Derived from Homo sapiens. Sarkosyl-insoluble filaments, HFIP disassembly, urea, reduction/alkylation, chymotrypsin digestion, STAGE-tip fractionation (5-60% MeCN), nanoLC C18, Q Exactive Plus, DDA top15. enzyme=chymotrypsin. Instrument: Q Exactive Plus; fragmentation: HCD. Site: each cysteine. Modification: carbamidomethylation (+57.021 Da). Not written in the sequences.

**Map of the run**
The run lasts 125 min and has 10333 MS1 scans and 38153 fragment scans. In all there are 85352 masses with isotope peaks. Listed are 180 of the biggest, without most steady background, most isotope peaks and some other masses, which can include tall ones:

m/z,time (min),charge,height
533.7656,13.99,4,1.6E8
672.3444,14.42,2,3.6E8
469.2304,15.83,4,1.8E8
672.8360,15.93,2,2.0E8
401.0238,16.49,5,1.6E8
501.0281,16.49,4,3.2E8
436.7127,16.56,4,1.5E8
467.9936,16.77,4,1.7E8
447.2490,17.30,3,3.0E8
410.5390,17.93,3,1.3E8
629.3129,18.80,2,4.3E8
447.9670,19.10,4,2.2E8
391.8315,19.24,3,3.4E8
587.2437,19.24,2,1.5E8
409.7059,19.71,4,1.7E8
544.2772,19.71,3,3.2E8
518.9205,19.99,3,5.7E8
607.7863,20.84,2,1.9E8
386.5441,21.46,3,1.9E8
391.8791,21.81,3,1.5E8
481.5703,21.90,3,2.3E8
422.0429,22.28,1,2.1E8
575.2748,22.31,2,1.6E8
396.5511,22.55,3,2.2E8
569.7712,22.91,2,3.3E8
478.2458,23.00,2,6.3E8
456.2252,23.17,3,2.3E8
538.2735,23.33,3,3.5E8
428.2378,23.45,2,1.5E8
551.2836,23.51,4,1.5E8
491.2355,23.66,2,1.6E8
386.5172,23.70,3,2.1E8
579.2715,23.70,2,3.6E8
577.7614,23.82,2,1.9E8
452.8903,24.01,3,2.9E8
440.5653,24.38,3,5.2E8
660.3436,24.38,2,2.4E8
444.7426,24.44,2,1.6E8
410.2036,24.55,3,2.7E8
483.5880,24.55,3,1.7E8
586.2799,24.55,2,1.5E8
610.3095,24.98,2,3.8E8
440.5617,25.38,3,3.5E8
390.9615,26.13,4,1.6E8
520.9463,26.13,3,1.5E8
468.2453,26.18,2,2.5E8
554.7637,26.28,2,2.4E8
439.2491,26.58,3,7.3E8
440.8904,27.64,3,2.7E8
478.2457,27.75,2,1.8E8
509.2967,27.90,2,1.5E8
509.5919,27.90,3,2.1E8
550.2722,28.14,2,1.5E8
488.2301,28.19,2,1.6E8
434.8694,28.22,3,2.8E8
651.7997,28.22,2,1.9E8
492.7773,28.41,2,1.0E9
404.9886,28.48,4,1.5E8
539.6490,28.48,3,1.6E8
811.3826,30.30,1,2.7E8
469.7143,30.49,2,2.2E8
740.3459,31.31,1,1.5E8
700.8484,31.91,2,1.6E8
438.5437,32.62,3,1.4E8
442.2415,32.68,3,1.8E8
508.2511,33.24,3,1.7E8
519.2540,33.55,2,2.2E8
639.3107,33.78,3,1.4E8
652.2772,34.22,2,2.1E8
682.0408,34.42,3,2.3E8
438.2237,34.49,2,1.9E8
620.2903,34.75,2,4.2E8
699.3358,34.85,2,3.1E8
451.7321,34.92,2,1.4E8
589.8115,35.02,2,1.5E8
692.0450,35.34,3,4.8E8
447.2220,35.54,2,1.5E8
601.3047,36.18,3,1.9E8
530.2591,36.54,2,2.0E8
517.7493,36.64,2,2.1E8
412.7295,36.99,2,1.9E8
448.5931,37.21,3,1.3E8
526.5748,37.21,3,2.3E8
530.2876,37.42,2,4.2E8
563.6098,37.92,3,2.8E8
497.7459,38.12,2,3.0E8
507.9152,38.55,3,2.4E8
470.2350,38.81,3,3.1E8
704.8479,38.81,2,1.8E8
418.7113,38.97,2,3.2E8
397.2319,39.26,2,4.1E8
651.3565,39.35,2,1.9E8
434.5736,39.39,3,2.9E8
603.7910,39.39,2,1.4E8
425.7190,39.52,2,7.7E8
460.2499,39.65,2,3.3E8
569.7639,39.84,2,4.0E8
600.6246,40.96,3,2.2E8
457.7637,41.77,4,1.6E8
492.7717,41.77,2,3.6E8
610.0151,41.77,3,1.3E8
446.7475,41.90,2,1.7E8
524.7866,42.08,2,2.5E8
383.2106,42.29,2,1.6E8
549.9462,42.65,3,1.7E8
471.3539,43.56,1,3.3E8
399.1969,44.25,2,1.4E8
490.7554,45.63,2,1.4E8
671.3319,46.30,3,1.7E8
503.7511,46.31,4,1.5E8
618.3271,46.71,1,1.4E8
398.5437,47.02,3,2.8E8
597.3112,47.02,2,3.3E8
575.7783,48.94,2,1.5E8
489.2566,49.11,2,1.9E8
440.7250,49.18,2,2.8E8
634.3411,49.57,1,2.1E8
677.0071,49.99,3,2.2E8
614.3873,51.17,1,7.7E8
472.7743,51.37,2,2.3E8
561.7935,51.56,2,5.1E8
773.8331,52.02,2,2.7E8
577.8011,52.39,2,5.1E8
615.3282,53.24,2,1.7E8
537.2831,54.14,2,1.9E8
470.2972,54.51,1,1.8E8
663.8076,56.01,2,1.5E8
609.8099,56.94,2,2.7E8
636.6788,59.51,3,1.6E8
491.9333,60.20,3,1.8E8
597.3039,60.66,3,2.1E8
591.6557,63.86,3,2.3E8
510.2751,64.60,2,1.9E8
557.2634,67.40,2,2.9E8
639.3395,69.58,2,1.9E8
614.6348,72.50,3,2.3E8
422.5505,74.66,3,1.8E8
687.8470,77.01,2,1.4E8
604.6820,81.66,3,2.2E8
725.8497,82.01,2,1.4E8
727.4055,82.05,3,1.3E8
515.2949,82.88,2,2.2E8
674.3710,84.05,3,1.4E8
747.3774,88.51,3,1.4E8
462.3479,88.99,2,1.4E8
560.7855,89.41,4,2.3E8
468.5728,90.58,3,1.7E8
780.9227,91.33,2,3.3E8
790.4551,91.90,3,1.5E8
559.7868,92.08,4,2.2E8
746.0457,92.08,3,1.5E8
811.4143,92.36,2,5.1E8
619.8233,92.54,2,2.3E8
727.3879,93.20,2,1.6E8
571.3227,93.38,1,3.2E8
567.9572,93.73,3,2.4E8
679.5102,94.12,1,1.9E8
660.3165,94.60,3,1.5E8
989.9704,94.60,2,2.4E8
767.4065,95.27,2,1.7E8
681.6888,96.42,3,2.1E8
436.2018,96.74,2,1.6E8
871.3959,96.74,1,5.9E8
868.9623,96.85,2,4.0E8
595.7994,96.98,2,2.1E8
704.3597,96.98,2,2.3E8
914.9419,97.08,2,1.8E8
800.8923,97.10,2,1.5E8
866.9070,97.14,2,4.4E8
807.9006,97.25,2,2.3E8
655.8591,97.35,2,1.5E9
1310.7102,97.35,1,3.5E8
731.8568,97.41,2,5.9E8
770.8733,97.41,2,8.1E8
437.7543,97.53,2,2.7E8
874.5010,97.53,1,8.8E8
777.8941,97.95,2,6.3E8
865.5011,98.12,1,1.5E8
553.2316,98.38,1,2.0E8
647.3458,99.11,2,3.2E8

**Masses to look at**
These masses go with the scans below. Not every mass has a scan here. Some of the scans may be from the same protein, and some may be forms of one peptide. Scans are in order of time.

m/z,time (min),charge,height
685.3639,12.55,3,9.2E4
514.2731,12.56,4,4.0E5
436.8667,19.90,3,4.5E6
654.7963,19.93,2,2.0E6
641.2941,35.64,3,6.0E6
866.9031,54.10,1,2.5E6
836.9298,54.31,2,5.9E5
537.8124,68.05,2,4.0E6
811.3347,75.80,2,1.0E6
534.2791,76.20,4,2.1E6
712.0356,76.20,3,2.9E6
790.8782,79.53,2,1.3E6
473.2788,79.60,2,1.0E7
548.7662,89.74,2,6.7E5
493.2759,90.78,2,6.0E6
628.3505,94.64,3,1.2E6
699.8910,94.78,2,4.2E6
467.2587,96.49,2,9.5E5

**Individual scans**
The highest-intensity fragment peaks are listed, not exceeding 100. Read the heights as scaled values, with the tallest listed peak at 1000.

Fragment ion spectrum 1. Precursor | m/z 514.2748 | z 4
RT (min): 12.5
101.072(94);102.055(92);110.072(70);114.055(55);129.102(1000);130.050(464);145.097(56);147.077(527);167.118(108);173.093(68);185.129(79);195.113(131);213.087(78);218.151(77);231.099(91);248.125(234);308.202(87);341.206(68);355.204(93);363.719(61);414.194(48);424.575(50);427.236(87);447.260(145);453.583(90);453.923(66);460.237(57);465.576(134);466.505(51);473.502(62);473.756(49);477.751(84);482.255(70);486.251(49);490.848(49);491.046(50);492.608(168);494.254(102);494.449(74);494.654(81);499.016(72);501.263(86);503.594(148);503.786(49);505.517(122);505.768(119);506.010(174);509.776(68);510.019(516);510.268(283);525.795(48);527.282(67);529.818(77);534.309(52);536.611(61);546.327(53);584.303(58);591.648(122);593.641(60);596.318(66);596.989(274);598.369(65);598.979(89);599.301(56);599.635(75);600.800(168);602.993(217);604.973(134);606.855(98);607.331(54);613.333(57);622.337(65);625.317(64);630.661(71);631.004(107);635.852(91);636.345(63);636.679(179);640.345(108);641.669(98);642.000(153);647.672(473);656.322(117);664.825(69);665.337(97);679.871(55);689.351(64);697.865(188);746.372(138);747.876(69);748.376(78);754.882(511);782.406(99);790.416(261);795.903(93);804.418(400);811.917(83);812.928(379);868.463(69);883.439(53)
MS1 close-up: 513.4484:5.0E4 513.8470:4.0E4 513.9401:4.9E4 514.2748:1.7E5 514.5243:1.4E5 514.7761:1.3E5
Candidates, best first: {"LKRAEQQGRPDDNVKATQ": "99%"}
Matched peaks: 147.077 (y_1) | 248.125 (y_2) | 447.260 (y_4) | 546.327 (y_5) | 600.800 (y_11(2+)) | 664.825 (y_12(2+)) | 486.251 (y_13(3+)) | 604.973 (y_16(3+)) | 647.672 (y_17(3+)) | 598.369 (b_5) | 363.719 (b_6(2+)) | 534.309 (b_9(2+)) | 640.345 (b_11(2+)) | 427.236 (b_11(3+)) | 697.865 (b_12(2+)) | 465.576 (b_12(3+)) | 754.882 (b_13(2+)) | 503.594 (b_13(3+)) | 804.418 (b_14(2+)) | 536.611 (b_14(3+)) | 868.463 (b_15(2+)) | 602.993 (b_16(3+)) | 636.679 (b_17(3+)) | 130.050 (y_1-NH3) | 231.099 (y_2-NH3) | 656.322 (y_12-NH3(2+)) | 355.204 (b_6-NH3(2+)) | 525.795 (b_9-NH3(2+)) | 689.351 (b_12-NH3(2+)) | 746.372 (b_13-NH3(2+)) | 795.903 (b_14-NH3(2+)) | 509.776 (p-H2O(4+)) | 510.019 (p-NH3(4+)) | 145.097 (int AT-CO) | 173.093 (int AT) | 213.087 (int PD) | 101.072 (immonium Q) | 102.055 (immonium E) | 510.268 (p-NH3(4+) 13C)

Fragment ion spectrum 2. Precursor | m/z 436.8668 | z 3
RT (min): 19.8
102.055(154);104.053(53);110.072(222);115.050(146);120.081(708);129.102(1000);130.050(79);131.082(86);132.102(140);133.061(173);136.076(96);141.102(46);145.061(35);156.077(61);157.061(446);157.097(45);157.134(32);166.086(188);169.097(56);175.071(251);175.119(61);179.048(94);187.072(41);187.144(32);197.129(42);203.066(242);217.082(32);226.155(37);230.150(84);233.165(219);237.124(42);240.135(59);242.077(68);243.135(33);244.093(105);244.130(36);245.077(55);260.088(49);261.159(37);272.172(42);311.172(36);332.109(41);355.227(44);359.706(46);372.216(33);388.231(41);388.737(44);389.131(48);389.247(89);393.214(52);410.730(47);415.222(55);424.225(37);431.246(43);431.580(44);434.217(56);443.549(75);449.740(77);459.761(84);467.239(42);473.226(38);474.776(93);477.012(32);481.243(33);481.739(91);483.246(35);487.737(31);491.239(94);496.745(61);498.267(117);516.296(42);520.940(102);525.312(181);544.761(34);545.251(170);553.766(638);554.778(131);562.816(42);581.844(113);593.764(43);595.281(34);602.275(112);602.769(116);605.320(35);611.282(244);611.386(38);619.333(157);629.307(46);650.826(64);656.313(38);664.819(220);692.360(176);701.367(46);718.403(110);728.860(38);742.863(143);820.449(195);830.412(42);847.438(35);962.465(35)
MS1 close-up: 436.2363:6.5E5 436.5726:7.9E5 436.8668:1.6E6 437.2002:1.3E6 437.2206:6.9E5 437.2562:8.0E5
Candidates, best first: {"SDGSDEVKRAMN": "99%"}
Matched peaks: 133.061 (y_1) | 491.239 (y_4) | 619.333 (y_5) | 718.403 (y_6) | 359.706 (y_6(2+)) | 847.438 (y_7) | 424.225 (y_7(2+)) | 962.465 (y_8) | 481.739 (y_8(2+)) | 553.766 (y_10(2+)) | 611.282 (y_11(2+)) | 203.066 (b_2) | 260.088 (b_3) | 115.050 (y_1-H2O) | 830.412 (y_7-NH3) | 415.222 (y_7-H2O(2+)) | 473.226 (y_8-NH3(2+)) | 544.761 (y_10-H2O(2+)) | 545.251 (y_10-NH3(2+)) | 602.275 (y_11-H2O(2+)) | 602.769 (y_11-NH3(2+)) | 242.077 (b_3-H2O) | 175.071 (a_2) | 332.109 (int SDE) | 389.131 (int GSDE) | 102.055 (immonium E) | 104.053 (immonium M)

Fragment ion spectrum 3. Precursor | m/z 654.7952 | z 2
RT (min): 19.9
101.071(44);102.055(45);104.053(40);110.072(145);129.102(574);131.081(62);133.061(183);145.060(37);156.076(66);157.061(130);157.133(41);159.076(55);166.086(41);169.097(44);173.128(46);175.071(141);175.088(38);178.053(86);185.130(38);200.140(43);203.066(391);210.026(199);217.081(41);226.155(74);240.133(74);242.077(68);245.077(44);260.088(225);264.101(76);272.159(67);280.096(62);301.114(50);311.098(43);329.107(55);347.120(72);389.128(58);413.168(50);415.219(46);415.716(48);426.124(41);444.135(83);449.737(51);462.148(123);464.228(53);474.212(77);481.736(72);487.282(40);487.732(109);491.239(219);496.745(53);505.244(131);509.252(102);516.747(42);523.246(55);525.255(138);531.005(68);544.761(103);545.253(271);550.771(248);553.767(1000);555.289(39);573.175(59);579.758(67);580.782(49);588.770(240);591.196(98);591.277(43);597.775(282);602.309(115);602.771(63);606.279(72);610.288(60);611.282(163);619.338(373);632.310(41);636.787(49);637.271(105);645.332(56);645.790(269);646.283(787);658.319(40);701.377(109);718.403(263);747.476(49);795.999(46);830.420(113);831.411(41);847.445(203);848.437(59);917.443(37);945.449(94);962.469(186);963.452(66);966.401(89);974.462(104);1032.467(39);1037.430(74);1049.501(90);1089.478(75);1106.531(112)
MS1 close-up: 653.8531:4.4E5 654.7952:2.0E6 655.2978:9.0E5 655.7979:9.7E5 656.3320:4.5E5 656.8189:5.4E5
The same neutral mass as scan 2, in a different charge state and at about the same time. Recurring here: that scan's y_4, y_5, y_6, y_7, y_8, y_8(2+), y_10(2+) and y_11(2+).
Candidates, best first: {"SDGSDEVKRAMN": "99%"}
Matched peaks: 133.061 (y_1) | 264.101 (y_2) | 491.239 (y_4) | 619.338 (y_5) | 718.403 (y_6) | 847.445 (y_7) | 962.469 (y_8) | 481.736 (y_8(2+)) | 1049.501 (y_9) | 525.255 (y_9(2+)) | 1106.531 (y_10) | 553.767 (y_10(2+)) | 611.282 (y_11(2+)) | 203.066 (b_2) | 260.088 (b_3) | 347.120 (b_4) | 462.148 (b_5) | 591.196 (b_6) | 974.462 (b_9) | 487.732 (b_9(2+)) | 523.246 (b_10(2+)) | 588.770 (b_11(2+)) | 474.212 (y_4-NH3) | 602.309 (y_5-NH3) | 701.377 (y_6-NH3) | 830.420 (y_7-NH3) | 415.219 (y_7-H2O(2+)) | 415.716 (y_7-NH3(2+)) | 945.449 (y_8-NH3) | 1032.467 (y_9-NH3) | 516.747 (y_9-NH3(2+)) | 544.761 (y_10-H2O(2+)) | 545.253 (y_10-NH3(2+)) | 602.771 (y_11-NH3(2+)) | 242.077 (b_3-H2O) | 329.107 (b_4-H2O) | 444.135 (b_5-H2O) | 573.175 (b_6-H2O) | 579.758 (b_11-H2O(2+)) | 175.071 (a_2) | 645.790 (p-H2O(2+)) | 646.283 (p-NH3(2+)) | 145.060 (int GS) | 217.081 (int DE-CO) | 245.077 (int DE) | 389.128 (int GSDE) | 487.282 (int KRAM) | 102.055 (immonium E) | 104.053 (immonium M)

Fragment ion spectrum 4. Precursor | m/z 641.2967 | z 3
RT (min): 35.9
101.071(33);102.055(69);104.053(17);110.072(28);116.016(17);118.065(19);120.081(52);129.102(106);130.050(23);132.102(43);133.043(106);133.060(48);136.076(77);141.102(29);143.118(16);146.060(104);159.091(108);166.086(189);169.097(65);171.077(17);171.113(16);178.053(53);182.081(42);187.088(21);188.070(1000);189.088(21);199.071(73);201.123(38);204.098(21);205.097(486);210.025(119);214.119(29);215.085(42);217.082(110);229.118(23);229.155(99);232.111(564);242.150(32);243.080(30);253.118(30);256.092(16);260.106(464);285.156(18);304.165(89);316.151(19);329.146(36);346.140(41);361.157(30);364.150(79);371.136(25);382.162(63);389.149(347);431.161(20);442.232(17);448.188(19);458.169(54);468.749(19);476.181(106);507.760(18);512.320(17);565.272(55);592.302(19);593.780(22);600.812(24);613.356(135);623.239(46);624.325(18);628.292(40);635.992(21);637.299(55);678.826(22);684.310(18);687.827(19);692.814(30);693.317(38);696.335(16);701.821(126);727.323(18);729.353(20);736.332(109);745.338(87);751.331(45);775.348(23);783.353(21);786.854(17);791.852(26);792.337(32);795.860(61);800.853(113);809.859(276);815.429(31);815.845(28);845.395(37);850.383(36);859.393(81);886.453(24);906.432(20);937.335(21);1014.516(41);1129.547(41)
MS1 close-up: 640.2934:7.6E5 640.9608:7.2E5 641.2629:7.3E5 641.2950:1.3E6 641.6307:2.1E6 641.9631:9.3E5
Candidates, best first: {"IKRCQEAQN(+0.98)GSESEVW": "99%"}
Matched peaks: 205.097 (y_1) | 304.165 (y_2) | 886.453 (b_7) | 1014.516 (b_8) | 507.760 (b_8(2+)) | 1129.547 (b_9) | 565.272 (b_9(2+)) | 593.780 (b_10(2+)) | 637.299 (b_11(2+)) | 701.821 (b_12(2+)) | 745.338 (b_13(2+)) | 809.859 (b_14(2+)) | 859.393 (b_15(2+)) | 628.292 (b_11-H2O(2+)) | 692.814 (b_12-H2O(2+)) | 736.332 (b_13-H2O(2+)) | 800.853 (b_14-H2O(2+)) | 850.383 (b_15-H2O(2+)) | 316.151 (int SEV) | 329.146 (int QEA) | 101.071 (immonium Q) | 102.055 (immonium E) | 133.043 (immonium C(cam)) | 159.091 (immonium W) | 693.317 (b_12-H2O(2+) 13C)

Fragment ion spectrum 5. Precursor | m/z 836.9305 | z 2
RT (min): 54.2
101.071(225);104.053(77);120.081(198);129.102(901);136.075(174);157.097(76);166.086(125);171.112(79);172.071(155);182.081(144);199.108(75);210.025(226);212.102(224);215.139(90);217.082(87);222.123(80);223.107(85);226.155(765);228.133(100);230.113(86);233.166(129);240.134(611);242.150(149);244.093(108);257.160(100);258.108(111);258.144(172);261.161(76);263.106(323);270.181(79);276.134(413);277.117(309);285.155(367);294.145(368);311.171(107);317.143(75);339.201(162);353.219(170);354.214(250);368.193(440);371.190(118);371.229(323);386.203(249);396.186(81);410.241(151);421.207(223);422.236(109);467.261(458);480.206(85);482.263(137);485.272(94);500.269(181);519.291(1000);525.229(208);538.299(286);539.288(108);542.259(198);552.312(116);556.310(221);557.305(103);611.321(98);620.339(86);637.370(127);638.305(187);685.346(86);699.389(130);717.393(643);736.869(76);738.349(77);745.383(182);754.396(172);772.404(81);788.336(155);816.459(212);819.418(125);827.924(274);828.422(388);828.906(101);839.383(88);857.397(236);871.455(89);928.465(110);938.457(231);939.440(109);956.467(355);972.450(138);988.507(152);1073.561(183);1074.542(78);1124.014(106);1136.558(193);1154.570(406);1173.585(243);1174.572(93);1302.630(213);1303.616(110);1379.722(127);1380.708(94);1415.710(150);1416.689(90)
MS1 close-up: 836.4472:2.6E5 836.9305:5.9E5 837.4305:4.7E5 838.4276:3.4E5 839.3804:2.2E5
Candidates, best first: {"EKLEGQGDVPTPKQF": "99%"}
Matched peaks: 166.086 (y_1) | 294.145 (y_2) | 422.236 (y_3) | 519.291 (y_4) | 620.339 (y_5) | 717.393 (y_6) | 816.459 (y_7) | 988.507 (y_9) | 1173.585 (y_11) | 1302.630 (y_12) | 1415.710 (y_13) | 772.404 (y_14(2+)) | 258.144 (b_2) | 371.229 (b_3) | 500.269 (b_4) | 685.346 (b_6) | 857.397 (b_8) | 956.467 (b_9) | 1154.570 (b_11) | 1379.722 (b_13) | 754.396 (b_14(2+)) | 276.134 (y_2-H2O) | 277.117 (y_2-NH3) | 699.389 (y_6-H2O) | 240.134 (b_2-H2O) | 353.219 (b_3-H2O) | 482.263 (b_4-H2O) | 539.288 (b_5-H2O) | 839.383 (b_8-H2O) | 938.457 (b_9-H2O) | 939.440 (b_9-NH3) | 1136.558 (b_11-H2O) | 745.383 (b_14-H2O(2+)) | 928.465 (a_9) | 827.924 (p-H2O(2+)) | 828.422 (p-NH3(2+)) | 171.112 (int PT-CO) | 199.108 (int PT) | 226.155 (int PK) | 257.160 (int KQ) | 354.214 (int PKQ) | 552.312 (int PTPKQ) | 101.071 (immonium Q) | 120.081 (immonium F)

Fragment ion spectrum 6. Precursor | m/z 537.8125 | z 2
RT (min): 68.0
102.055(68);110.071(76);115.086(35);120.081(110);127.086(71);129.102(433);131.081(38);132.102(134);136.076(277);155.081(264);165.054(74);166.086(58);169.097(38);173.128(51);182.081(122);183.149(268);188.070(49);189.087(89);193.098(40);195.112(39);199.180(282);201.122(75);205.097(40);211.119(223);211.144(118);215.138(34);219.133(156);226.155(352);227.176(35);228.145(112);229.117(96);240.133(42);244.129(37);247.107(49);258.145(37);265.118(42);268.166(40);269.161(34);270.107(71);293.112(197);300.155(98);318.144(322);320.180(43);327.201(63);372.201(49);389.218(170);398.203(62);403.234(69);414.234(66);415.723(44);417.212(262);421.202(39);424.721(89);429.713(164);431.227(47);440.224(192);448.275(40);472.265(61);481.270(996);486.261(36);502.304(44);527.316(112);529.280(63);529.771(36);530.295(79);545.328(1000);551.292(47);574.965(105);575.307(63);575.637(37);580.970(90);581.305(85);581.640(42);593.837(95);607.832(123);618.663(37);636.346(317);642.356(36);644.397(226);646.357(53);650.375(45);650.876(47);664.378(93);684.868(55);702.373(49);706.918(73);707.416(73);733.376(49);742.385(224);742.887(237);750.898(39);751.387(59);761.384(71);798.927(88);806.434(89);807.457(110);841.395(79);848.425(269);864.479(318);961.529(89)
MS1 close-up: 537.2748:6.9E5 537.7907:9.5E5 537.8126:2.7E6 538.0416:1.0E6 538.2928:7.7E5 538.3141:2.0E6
Candidates, best first: {"LPGYVPKTSL": "99%"}
Matched peaks: 132.102 (y_1) | 219.133 (y_2) | 320.180 (y_3) | 448.275 (y_4) | 545.328 (y_5) | 644.397 (y_6) | 807.457 (y_7) | 864.479 (y_8) | 961.529 (y_9) | 481.270 (y_9(2+)) | 211.144 (b_2) | 268.166 (b_3) | 431.227 (b_4) | 530.295 (b_5) | 472.265 (b_9(2+)) | 201.122 (y_2-H2O) | 527.316 (y_5-H2O) | 183.149 (a_2) | 403.234 (a_4) | 502.304 (a_5) | 318.144 (int PGY) | 327.201 (int PKT) | 414.234 (int PKTS) | 417.212 (int PGYV) | 642.356 (int PGYVPK) | 136.076 (immonium Y)

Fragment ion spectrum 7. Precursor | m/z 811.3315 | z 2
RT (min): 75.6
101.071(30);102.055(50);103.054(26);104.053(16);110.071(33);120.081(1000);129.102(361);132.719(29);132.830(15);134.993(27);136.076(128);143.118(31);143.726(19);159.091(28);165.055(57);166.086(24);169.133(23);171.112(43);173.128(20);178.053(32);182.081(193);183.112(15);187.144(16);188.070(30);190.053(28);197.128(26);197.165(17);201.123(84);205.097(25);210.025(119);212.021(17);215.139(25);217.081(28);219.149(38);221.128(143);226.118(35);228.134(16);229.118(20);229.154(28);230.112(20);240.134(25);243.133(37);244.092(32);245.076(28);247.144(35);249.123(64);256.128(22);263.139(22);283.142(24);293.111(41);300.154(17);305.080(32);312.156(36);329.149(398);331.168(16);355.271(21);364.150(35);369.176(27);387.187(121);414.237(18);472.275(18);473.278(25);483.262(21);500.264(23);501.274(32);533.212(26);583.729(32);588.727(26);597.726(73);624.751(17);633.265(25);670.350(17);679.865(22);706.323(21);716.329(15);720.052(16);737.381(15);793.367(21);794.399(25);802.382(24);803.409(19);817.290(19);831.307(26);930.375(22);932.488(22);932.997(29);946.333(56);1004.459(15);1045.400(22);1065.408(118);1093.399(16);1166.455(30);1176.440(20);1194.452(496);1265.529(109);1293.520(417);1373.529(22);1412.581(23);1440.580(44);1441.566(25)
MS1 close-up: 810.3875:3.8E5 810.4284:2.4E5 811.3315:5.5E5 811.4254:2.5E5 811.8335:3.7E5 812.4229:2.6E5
Candidates, best first: {"TFDADRDEDEVFY": "99%"}
Matched peaks: 182.081 (y_1) | 329.149 (y_2) | 249.123 (b_2) | 364.150 (b_3) | 1065.408 (b_9) | 533.212 (b_9(2+)) | 1194.452 (b_10) | 597.726 (b_10(2+)) | 1293.520 (b_11) | 1440.580 (b_12) | 1176.440 (b_10-H2O) | 588.727 (b_10-H2O(2+)) | 221.128 (a_2) | 1166.455 (a_10) | 1265.529 (a_11) | 201.123 (int EV-CO) | 217.081 (int DE-CO) | 219.149 (int VF-CO) | 229.118 (int EV) | 245.076 (int DE) | 247.144 (int VF) | 102.055 (immonium E) | 120.081 (immonium F) | 136.076 (immonium Y)

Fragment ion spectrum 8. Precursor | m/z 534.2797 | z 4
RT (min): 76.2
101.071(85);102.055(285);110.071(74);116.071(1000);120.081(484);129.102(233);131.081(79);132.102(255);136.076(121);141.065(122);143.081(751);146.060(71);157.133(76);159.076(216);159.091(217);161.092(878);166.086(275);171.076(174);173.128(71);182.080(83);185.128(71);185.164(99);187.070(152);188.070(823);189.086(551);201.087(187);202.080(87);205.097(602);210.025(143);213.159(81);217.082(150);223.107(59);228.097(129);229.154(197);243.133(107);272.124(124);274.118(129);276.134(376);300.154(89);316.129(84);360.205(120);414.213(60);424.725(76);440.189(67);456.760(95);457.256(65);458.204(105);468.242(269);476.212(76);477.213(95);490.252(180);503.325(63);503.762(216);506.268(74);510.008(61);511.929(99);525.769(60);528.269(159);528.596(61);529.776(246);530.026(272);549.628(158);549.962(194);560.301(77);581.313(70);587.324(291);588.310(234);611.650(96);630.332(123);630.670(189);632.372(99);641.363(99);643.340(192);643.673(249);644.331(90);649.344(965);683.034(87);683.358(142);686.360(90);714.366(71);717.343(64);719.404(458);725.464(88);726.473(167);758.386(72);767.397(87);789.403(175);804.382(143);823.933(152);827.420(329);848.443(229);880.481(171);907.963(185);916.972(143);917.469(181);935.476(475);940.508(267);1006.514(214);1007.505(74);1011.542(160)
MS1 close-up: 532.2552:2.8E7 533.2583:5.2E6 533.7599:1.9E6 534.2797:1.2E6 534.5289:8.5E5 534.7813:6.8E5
Candidates, best first: {"STGELLREELASESERSKL": "99%"}
Matched peaks: 132.102 (y_1) | 503.325 (y_4) | 632.372 (y_5) | 719.404 (y_6) | 360.205 (y_6(2+)) | 848.443 (y_7) | 424.725 (y_7(2+)) | 935.476 (y_8) | 468.242 (y_8(2+)) | 1006.514 (y_9) | 503.762 (y_9(2+)) | 560.301 (y_10(2+)) | 767.397 (y_13(2+)) | 511.929 (y_13(3+)) | 823.933 (y_14(2+)) | 549.628 (y_14(3+)) | 880.481 (y_15(2+)) | 587.324 (y_15(3+)) | 630.332 (y_16(3+)) | 649.344 (y_17(3+)) | 683.034 (y_18(3+)) | 189.086 (b_2) | 917.469 (y_8-H2O) | 758.386 (y_13-H2O(2+)) | 171.076 (b_2-H2O) | 228.097 (b_3-H2O) | 161.092 (a_2) | 529.776 (p-H2O(4+)) | 530.026 (p-NH3(4+)) | 300.154 (int GEL) | 102.055 (immonium E) | 549.962 (y_14(3+) 13C) | 630.670 (y_16(3+) 13C)

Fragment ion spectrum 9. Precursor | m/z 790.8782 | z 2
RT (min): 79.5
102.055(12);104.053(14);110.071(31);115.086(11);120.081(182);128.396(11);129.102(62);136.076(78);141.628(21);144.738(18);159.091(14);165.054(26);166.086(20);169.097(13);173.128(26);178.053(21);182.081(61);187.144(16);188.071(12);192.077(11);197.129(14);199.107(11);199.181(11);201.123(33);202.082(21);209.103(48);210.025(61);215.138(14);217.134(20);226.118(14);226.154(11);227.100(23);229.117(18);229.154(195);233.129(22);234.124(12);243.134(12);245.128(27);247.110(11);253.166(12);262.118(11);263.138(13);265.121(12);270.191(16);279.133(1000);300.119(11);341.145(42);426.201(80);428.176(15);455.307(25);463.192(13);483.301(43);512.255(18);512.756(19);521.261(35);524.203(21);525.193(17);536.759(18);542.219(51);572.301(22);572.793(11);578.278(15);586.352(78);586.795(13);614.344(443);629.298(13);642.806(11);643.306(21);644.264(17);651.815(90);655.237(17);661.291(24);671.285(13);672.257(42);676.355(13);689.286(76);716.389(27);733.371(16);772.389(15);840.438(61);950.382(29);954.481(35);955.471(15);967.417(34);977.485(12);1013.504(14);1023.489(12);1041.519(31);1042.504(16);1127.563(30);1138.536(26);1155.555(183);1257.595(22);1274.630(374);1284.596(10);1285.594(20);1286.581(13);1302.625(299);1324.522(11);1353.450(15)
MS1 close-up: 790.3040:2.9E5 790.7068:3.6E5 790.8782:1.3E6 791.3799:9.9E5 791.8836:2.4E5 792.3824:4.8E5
Candidates, best first: {"LRNVMPENSNFPY": "99%"}
Matched peaks: 182.081 (y_1) | 279.133 (y_2) | 426.201 (y_3) | 967.417 (y_8) | 270.191 (b_2) | 483.301 (b_4) | 614.344 (b_5) | 840.438 (b_7) | 954.481 (b_8) | 1041.519 (b_9) | 521.261 (b_9(2+)) | 1155.555 (b_10) | 578.278 (b_10(2+)) | 1302.625 (b_11) | 651.815 (b_11(2+)) | 950.382 (y_8-NH3) | 253.166 (b_2-NH3) | 512.255 (b_9-H2O(2+)) | 1138.536 (b_10-NH3) | 1285.594 (b_11-NH3) | 642.806 (b_11-H2O(2+)) | 643.306 (b_11-NH3(2+)) | 455.307 (a_4) | 586.352 (a_5) | 1127.563 (a_10) | 1274.630 (a_11) | 199.107 (int PE-CO) | 202.082 (int NS) | 217.134 (int FP-CO) | 227.100 (int PE) | 234.124 (int NF-CO) | 245.128 (int FP) | 262.118 (int NF) | 341.145 (int PEN) | 428.176 (int PENS) | 463.192 (int NSNF) | 542.219 (int PENSN) | 689.286 (int PENSNF) | 102.055 (immonium E) | 104.053 (immonium M) | 120.081 (immonium F) | 136.076 (immonium Y) | 512.756 (b_9-H2O(2+) 13C)

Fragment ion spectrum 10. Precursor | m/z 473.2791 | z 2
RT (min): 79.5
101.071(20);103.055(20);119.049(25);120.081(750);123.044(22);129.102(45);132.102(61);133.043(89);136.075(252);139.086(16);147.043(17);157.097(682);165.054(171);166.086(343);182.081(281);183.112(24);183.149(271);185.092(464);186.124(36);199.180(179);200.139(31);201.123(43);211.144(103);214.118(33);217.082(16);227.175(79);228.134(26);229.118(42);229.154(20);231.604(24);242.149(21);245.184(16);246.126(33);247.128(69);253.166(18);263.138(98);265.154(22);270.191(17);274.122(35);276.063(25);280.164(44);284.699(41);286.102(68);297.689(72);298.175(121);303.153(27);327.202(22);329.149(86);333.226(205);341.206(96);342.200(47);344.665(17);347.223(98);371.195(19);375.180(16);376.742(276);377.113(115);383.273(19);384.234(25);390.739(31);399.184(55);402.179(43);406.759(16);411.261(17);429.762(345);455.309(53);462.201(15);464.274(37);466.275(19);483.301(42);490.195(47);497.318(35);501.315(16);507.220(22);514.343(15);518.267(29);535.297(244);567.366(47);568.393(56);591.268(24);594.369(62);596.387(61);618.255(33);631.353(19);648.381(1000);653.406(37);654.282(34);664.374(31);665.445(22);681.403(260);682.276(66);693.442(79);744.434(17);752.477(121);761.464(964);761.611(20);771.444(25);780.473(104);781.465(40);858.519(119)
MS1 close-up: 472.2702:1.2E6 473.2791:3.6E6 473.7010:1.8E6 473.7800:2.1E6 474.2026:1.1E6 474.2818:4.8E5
Candidates, best first: {"SPILRNVF": "99%"}
Matched peaks: 166.086 (y_1) | 265.154 (y_2) | 535.297 (y_4) | 648.381 (y_5) | 761.464 (y_6) | 858.519 (y_7) | 429.762 (y_7(2+)) | 185.092 (b_2) | 298.175 (b_3) | 411.261 (b_4) | 567.366 (b_5) | 681.403 (b_6) | 341.206 (b_6(2+)) | 780.473 (b_7) | 390.739 (b_7(2+)) | 518.267 (y_4-NH3) | 631.353 (y_5-NH3) | 744.434 (y_6-NH3) | 280.164 (b_3-H2O) | 664.374 (b_6-NH3) | 157.097 (a_2) | 653.406 (a_6) | 752.477 (a_7) | 464.274 (p-H2O(2+)) | 183.149 (int PI-CO) | 186.124 (int NV-CO) | 199.180 (int IL-CO) | 211.144 (int PI) | 214.118 (int NV) | 227.175 (int IL) | 270.191 (int LR) | 383.273 (int ILR) | 384.234 (int LRN) | 483.301 (int LRNV) | 497.318 (int ILRN) | 594.369 (int PILRN) | 693.442 (int PILRNV) | 120.081 (immonium F)

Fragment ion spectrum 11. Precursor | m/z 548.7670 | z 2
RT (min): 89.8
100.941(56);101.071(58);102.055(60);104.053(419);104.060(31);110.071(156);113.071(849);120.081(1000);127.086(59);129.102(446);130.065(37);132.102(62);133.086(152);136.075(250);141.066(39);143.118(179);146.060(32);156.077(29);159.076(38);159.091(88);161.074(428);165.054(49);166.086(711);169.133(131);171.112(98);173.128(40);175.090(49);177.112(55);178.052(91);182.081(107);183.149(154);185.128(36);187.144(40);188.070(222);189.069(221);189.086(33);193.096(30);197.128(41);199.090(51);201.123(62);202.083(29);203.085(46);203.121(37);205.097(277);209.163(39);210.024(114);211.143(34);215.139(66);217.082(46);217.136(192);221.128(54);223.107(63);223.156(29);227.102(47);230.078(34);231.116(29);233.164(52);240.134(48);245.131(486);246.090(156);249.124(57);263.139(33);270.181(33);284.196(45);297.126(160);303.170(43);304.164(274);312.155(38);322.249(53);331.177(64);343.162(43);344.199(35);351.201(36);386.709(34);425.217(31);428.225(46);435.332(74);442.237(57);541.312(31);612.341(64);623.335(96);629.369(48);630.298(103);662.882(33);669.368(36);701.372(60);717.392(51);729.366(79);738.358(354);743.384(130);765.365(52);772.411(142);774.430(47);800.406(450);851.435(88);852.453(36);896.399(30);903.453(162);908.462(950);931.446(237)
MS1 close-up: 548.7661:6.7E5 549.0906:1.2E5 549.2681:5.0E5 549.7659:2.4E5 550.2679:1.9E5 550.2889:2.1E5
Candidates, best first: {"GMGIDRVAMF": "99%"}
Matched peaks: 166.086 (y_1) | 297.126 (y_2) | 623.335 (y_5) | 738.358 (y_6) | 851.435 (y_7) | 908.462 (y_8) | 189.069 (b_2) | 246.090 (b_3) | 630.298 (b_6) | 729.366 (b_7) | 800.406 (b_8) | 931.446 (b_9) | 161.074 (a_2) | 701.372 (a_7) | 772.411 (a_8) | 903.453 (a_9) | 143.118 (int GI-CO) | 171.112 (int GI) | 175.090 (int AM-CO) | 203.085 (int AM) | 442.237 (int GIDR) | 104.053 (immonium M) | 120.081 (immonium F)

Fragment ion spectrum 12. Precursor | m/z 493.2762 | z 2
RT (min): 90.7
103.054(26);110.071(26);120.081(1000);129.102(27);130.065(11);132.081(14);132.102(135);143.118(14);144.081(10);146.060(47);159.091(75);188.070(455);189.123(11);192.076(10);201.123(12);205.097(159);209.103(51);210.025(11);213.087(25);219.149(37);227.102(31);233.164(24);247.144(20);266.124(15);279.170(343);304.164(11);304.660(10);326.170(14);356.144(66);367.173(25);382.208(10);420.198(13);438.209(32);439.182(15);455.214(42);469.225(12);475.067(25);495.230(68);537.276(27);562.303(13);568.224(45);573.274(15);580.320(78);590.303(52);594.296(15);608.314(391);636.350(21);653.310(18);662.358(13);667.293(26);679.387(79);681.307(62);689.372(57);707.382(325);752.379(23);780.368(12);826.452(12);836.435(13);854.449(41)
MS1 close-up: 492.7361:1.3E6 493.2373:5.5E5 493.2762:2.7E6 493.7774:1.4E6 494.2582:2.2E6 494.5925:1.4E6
Candidates, best first: {"AHGTAGLVFL": "99%"}
Matched peaks: 132.102 (y_1) | 279.170 (y_2) | 209.103 (b_2) | 266.124 (b_3) | 367.173 (b_4) | 438.209 (b_5) | 495.230 (b_6) | 608.314 (b_7) | 304.660 (b_7(2+)) | 707.382 (b_8) | 854.449 (b_9) | 420.198 (b_5-H2O) | 590.303 (b_7-H2O) | 689.372 (b_8-H2O) | 836.435 (b_9-H2O) | 580.320 (a_7) | 679.387 (a_8) | 826.452 (a_9) | 219.149 (int VF-CO) | 247.144 (int VF) | 110.071 (immonium H) | 120.081 (immonium F)

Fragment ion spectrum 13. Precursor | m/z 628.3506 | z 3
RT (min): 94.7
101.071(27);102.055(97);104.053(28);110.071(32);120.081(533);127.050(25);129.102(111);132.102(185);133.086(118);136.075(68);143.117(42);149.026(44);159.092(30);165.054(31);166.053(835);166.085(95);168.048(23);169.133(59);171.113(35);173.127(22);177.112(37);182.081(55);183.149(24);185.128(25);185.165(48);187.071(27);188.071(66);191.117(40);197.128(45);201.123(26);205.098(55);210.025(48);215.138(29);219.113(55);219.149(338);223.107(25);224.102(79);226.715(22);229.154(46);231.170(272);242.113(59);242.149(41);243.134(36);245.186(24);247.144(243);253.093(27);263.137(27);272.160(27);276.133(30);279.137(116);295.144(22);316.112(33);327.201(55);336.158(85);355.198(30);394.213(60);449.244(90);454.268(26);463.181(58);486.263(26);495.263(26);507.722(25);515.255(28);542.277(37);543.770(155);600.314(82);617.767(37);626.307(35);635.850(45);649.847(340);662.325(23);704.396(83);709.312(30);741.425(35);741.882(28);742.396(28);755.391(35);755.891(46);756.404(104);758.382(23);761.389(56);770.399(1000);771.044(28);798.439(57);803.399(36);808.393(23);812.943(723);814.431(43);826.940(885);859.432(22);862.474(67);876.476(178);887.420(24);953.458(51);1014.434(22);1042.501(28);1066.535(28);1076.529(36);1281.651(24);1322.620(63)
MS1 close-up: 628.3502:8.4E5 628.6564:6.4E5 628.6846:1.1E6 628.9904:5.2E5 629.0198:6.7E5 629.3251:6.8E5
Candidates, best first: {"IRDIMERGDLVPSGIVL": "99%"}
Matched peaks: 132.102 (y_1) | 231.170 (y_2) | 758.382 (b_6) | 486.263 (b_8(2+)) | 543.770 (b_9(2+)) | 600.314 (b_10(2+)) | 649.847 (b_11(2+)) | 741.882 (b_13(2+)) | 770.399 (b_14(2+)) | 826.940 (b_15(2+)) | 876.476 (b_16(2+)) | 1281.651 (b_11-NH3) | 761.389 (b_14-H2O(2+)) | 224.102 (int PSG-H2O) | 242.113 (int PSG) | 355.198 (int PSGI) | 454.268 (int PSGIV) | 102.055 (immonium E) | 104.053 (immonium M)

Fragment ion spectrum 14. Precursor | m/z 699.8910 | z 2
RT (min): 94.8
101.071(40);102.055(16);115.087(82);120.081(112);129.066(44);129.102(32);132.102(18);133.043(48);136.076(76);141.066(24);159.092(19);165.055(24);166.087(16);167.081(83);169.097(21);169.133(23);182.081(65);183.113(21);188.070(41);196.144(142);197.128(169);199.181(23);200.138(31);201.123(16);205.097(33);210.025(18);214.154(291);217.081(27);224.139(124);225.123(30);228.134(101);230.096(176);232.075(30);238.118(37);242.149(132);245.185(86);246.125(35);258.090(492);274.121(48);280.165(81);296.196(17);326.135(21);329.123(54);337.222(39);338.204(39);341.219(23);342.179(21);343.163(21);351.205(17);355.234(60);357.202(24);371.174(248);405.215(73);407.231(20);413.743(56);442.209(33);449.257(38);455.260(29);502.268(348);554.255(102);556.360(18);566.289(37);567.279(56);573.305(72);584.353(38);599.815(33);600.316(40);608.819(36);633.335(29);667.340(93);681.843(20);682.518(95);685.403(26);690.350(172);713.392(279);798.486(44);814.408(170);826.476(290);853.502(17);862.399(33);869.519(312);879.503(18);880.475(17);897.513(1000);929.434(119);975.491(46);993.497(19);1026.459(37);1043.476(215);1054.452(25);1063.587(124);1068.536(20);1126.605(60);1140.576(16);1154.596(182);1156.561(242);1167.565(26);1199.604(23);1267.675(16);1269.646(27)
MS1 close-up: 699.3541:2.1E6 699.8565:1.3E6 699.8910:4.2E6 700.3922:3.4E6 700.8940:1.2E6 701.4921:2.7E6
Candidates, best first: {"RINSIEIAPCLL": "99%"}
Matched peaks: 132.102 (y_1) | 245.185 (y_2) | 405.215 (y_3) | 502.268 (y_4) | 573.305 (y_5) | 584.353 (b_5) | 713.392 (b_6) | 357.202 (b_6(2+)) | 826.476 (b_7) | 413.743 (b_7(2+)) | 897.513 (b_8) | 449.257 (b_8(2+)) | 1154.596 (b_10) | 1267.675 (b_11) | 879.503 (b_8-H2O) | 798.486 (a_7) | 869.519 (a_8) | 1126.605 (a_10) | 371.174 (int PCL) | 442.209 (int IAPC) | 102.055 (immonium E) | 133.043 (immonium C(cam))

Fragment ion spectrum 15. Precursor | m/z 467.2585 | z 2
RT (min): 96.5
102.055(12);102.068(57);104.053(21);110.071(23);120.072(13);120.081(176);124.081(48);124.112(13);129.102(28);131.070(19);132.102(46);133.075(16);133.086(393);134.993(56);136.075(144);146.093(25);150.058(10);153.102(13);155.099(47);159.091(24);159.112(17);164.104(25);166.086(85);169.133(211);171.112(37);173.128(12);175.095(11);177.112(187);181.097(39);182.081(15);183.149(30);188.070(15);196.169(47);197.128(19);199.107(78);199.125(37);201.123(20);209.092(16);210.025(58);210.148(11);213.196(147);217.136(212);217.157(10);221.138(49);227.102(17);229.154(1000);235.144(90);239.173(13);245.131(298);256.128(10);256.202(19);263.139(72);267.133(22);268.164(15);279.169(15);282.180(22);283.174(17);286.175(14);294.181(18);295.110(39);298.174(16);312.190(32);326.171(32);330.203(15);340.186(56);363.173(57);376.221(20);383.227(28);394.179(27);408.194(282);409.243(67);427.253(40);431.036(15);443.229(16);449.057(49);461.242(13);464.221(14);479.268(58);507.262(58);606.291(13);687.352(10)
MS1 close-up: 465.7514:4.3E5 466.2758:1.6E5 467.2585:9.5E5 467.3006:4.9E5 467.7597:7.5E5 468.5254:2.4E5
Candidates, best first: {"LMYVPTPL": "99%"}
Matched peaks: 132.102 (y_1) | 229.154 (y_2) | 330.203 (y_3) | 427.253 (y_4) | 245.131 (b_2) | 408.194 (b_3) | 507.262 (b_4) | 312.190 (y_3-H2O) | 409.243 (y_4-H2O) | 687.352 (b_6-H2O) | 217.136 (a_2) | 479.268 (a_4) | 169.133 (int VP-CO) | 171.112 (int PT-CO) | 181.097 (int PT-H2O) | 197.128 (int VP) | 199.107 (int PT) | 235.144 (int YV-CO) | 263.139 (int YV) | 295.110 (int MY) | 298.174 (int VPT) | 394.179 (int MYV) | 104.053 (immonium M) | 136.075 (immonium Y)

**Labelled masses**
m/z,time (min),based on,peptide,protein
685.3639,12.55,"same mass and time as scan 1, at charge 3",LKRAEQQGRPDDNVKATQ,AK5
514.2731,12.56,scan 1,LKRAEQQGRPDDNVKATQ,AK5
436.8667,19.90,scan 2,SDGSDEVKRAMN,SUGT1
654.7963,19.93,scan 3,SDGSDEVKRAMN,SUGT1
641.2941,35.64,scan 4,IKRCQEAQN(+0.98)GSESEVW,SUGT1
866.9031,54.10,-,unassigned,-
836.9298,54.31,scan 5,EKLEGQGDVPTPKQF,SUGT1
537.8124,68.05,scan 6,LPGYVPKTSL,MRPL21
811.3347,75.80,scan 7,TFDADRDEDEVFY,AK5
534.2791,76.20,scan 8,STGELLREELASESERSKL,AK5
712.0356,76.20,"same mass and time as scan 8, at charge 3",STGELLREELASESERSKL,AK5
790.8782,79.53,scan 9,LRNVMPENSNFPY,AK5
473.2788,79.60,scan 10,SPILRNVF,COX15
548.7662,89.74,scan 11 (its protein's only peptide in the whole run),GMGIDRVAMF,KARS1 (rests on one peptide)
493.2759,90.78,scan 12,AHGTAGLVFL,COX15
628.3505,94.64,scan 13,IRDIMERGDLVPSGIVL,AK5
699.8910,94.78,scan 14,RINSIEIAPCLL,MRPL21
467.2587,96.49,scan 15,LMYVPTPL,COX15

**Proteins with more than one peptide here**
- Scans 1, 7, 8, 9 and 13: 5 peptides of Adenylate kinase isoenzyme 5 (AK5, Q9Y6K8). These scans cover residues 80-92, 255-272, 297-309 and 406-441 of its 562 residues.
- Scans 2, 3, 4 and 5: 3 peptides of Protein SGT1 homolog (SUGT1, Q9Y2Z0). These scans cover residues 151-166, 255-269 and 318-329 of its 365 residues.
- Scans 6 and 14: 2 peptides of Large ribosomal subunit protein bL21m (MRPL21, Q7Z2W9). These scans cover residues 47-56 and 194-205 of its 205 residues.
- Scans 10, 12 and 15: 3 peptides of Heme A synthase COX15 (COX15, Q7KZN9). These scans cover residues 264-273, 309-316 and 376-383 of its 410 residues.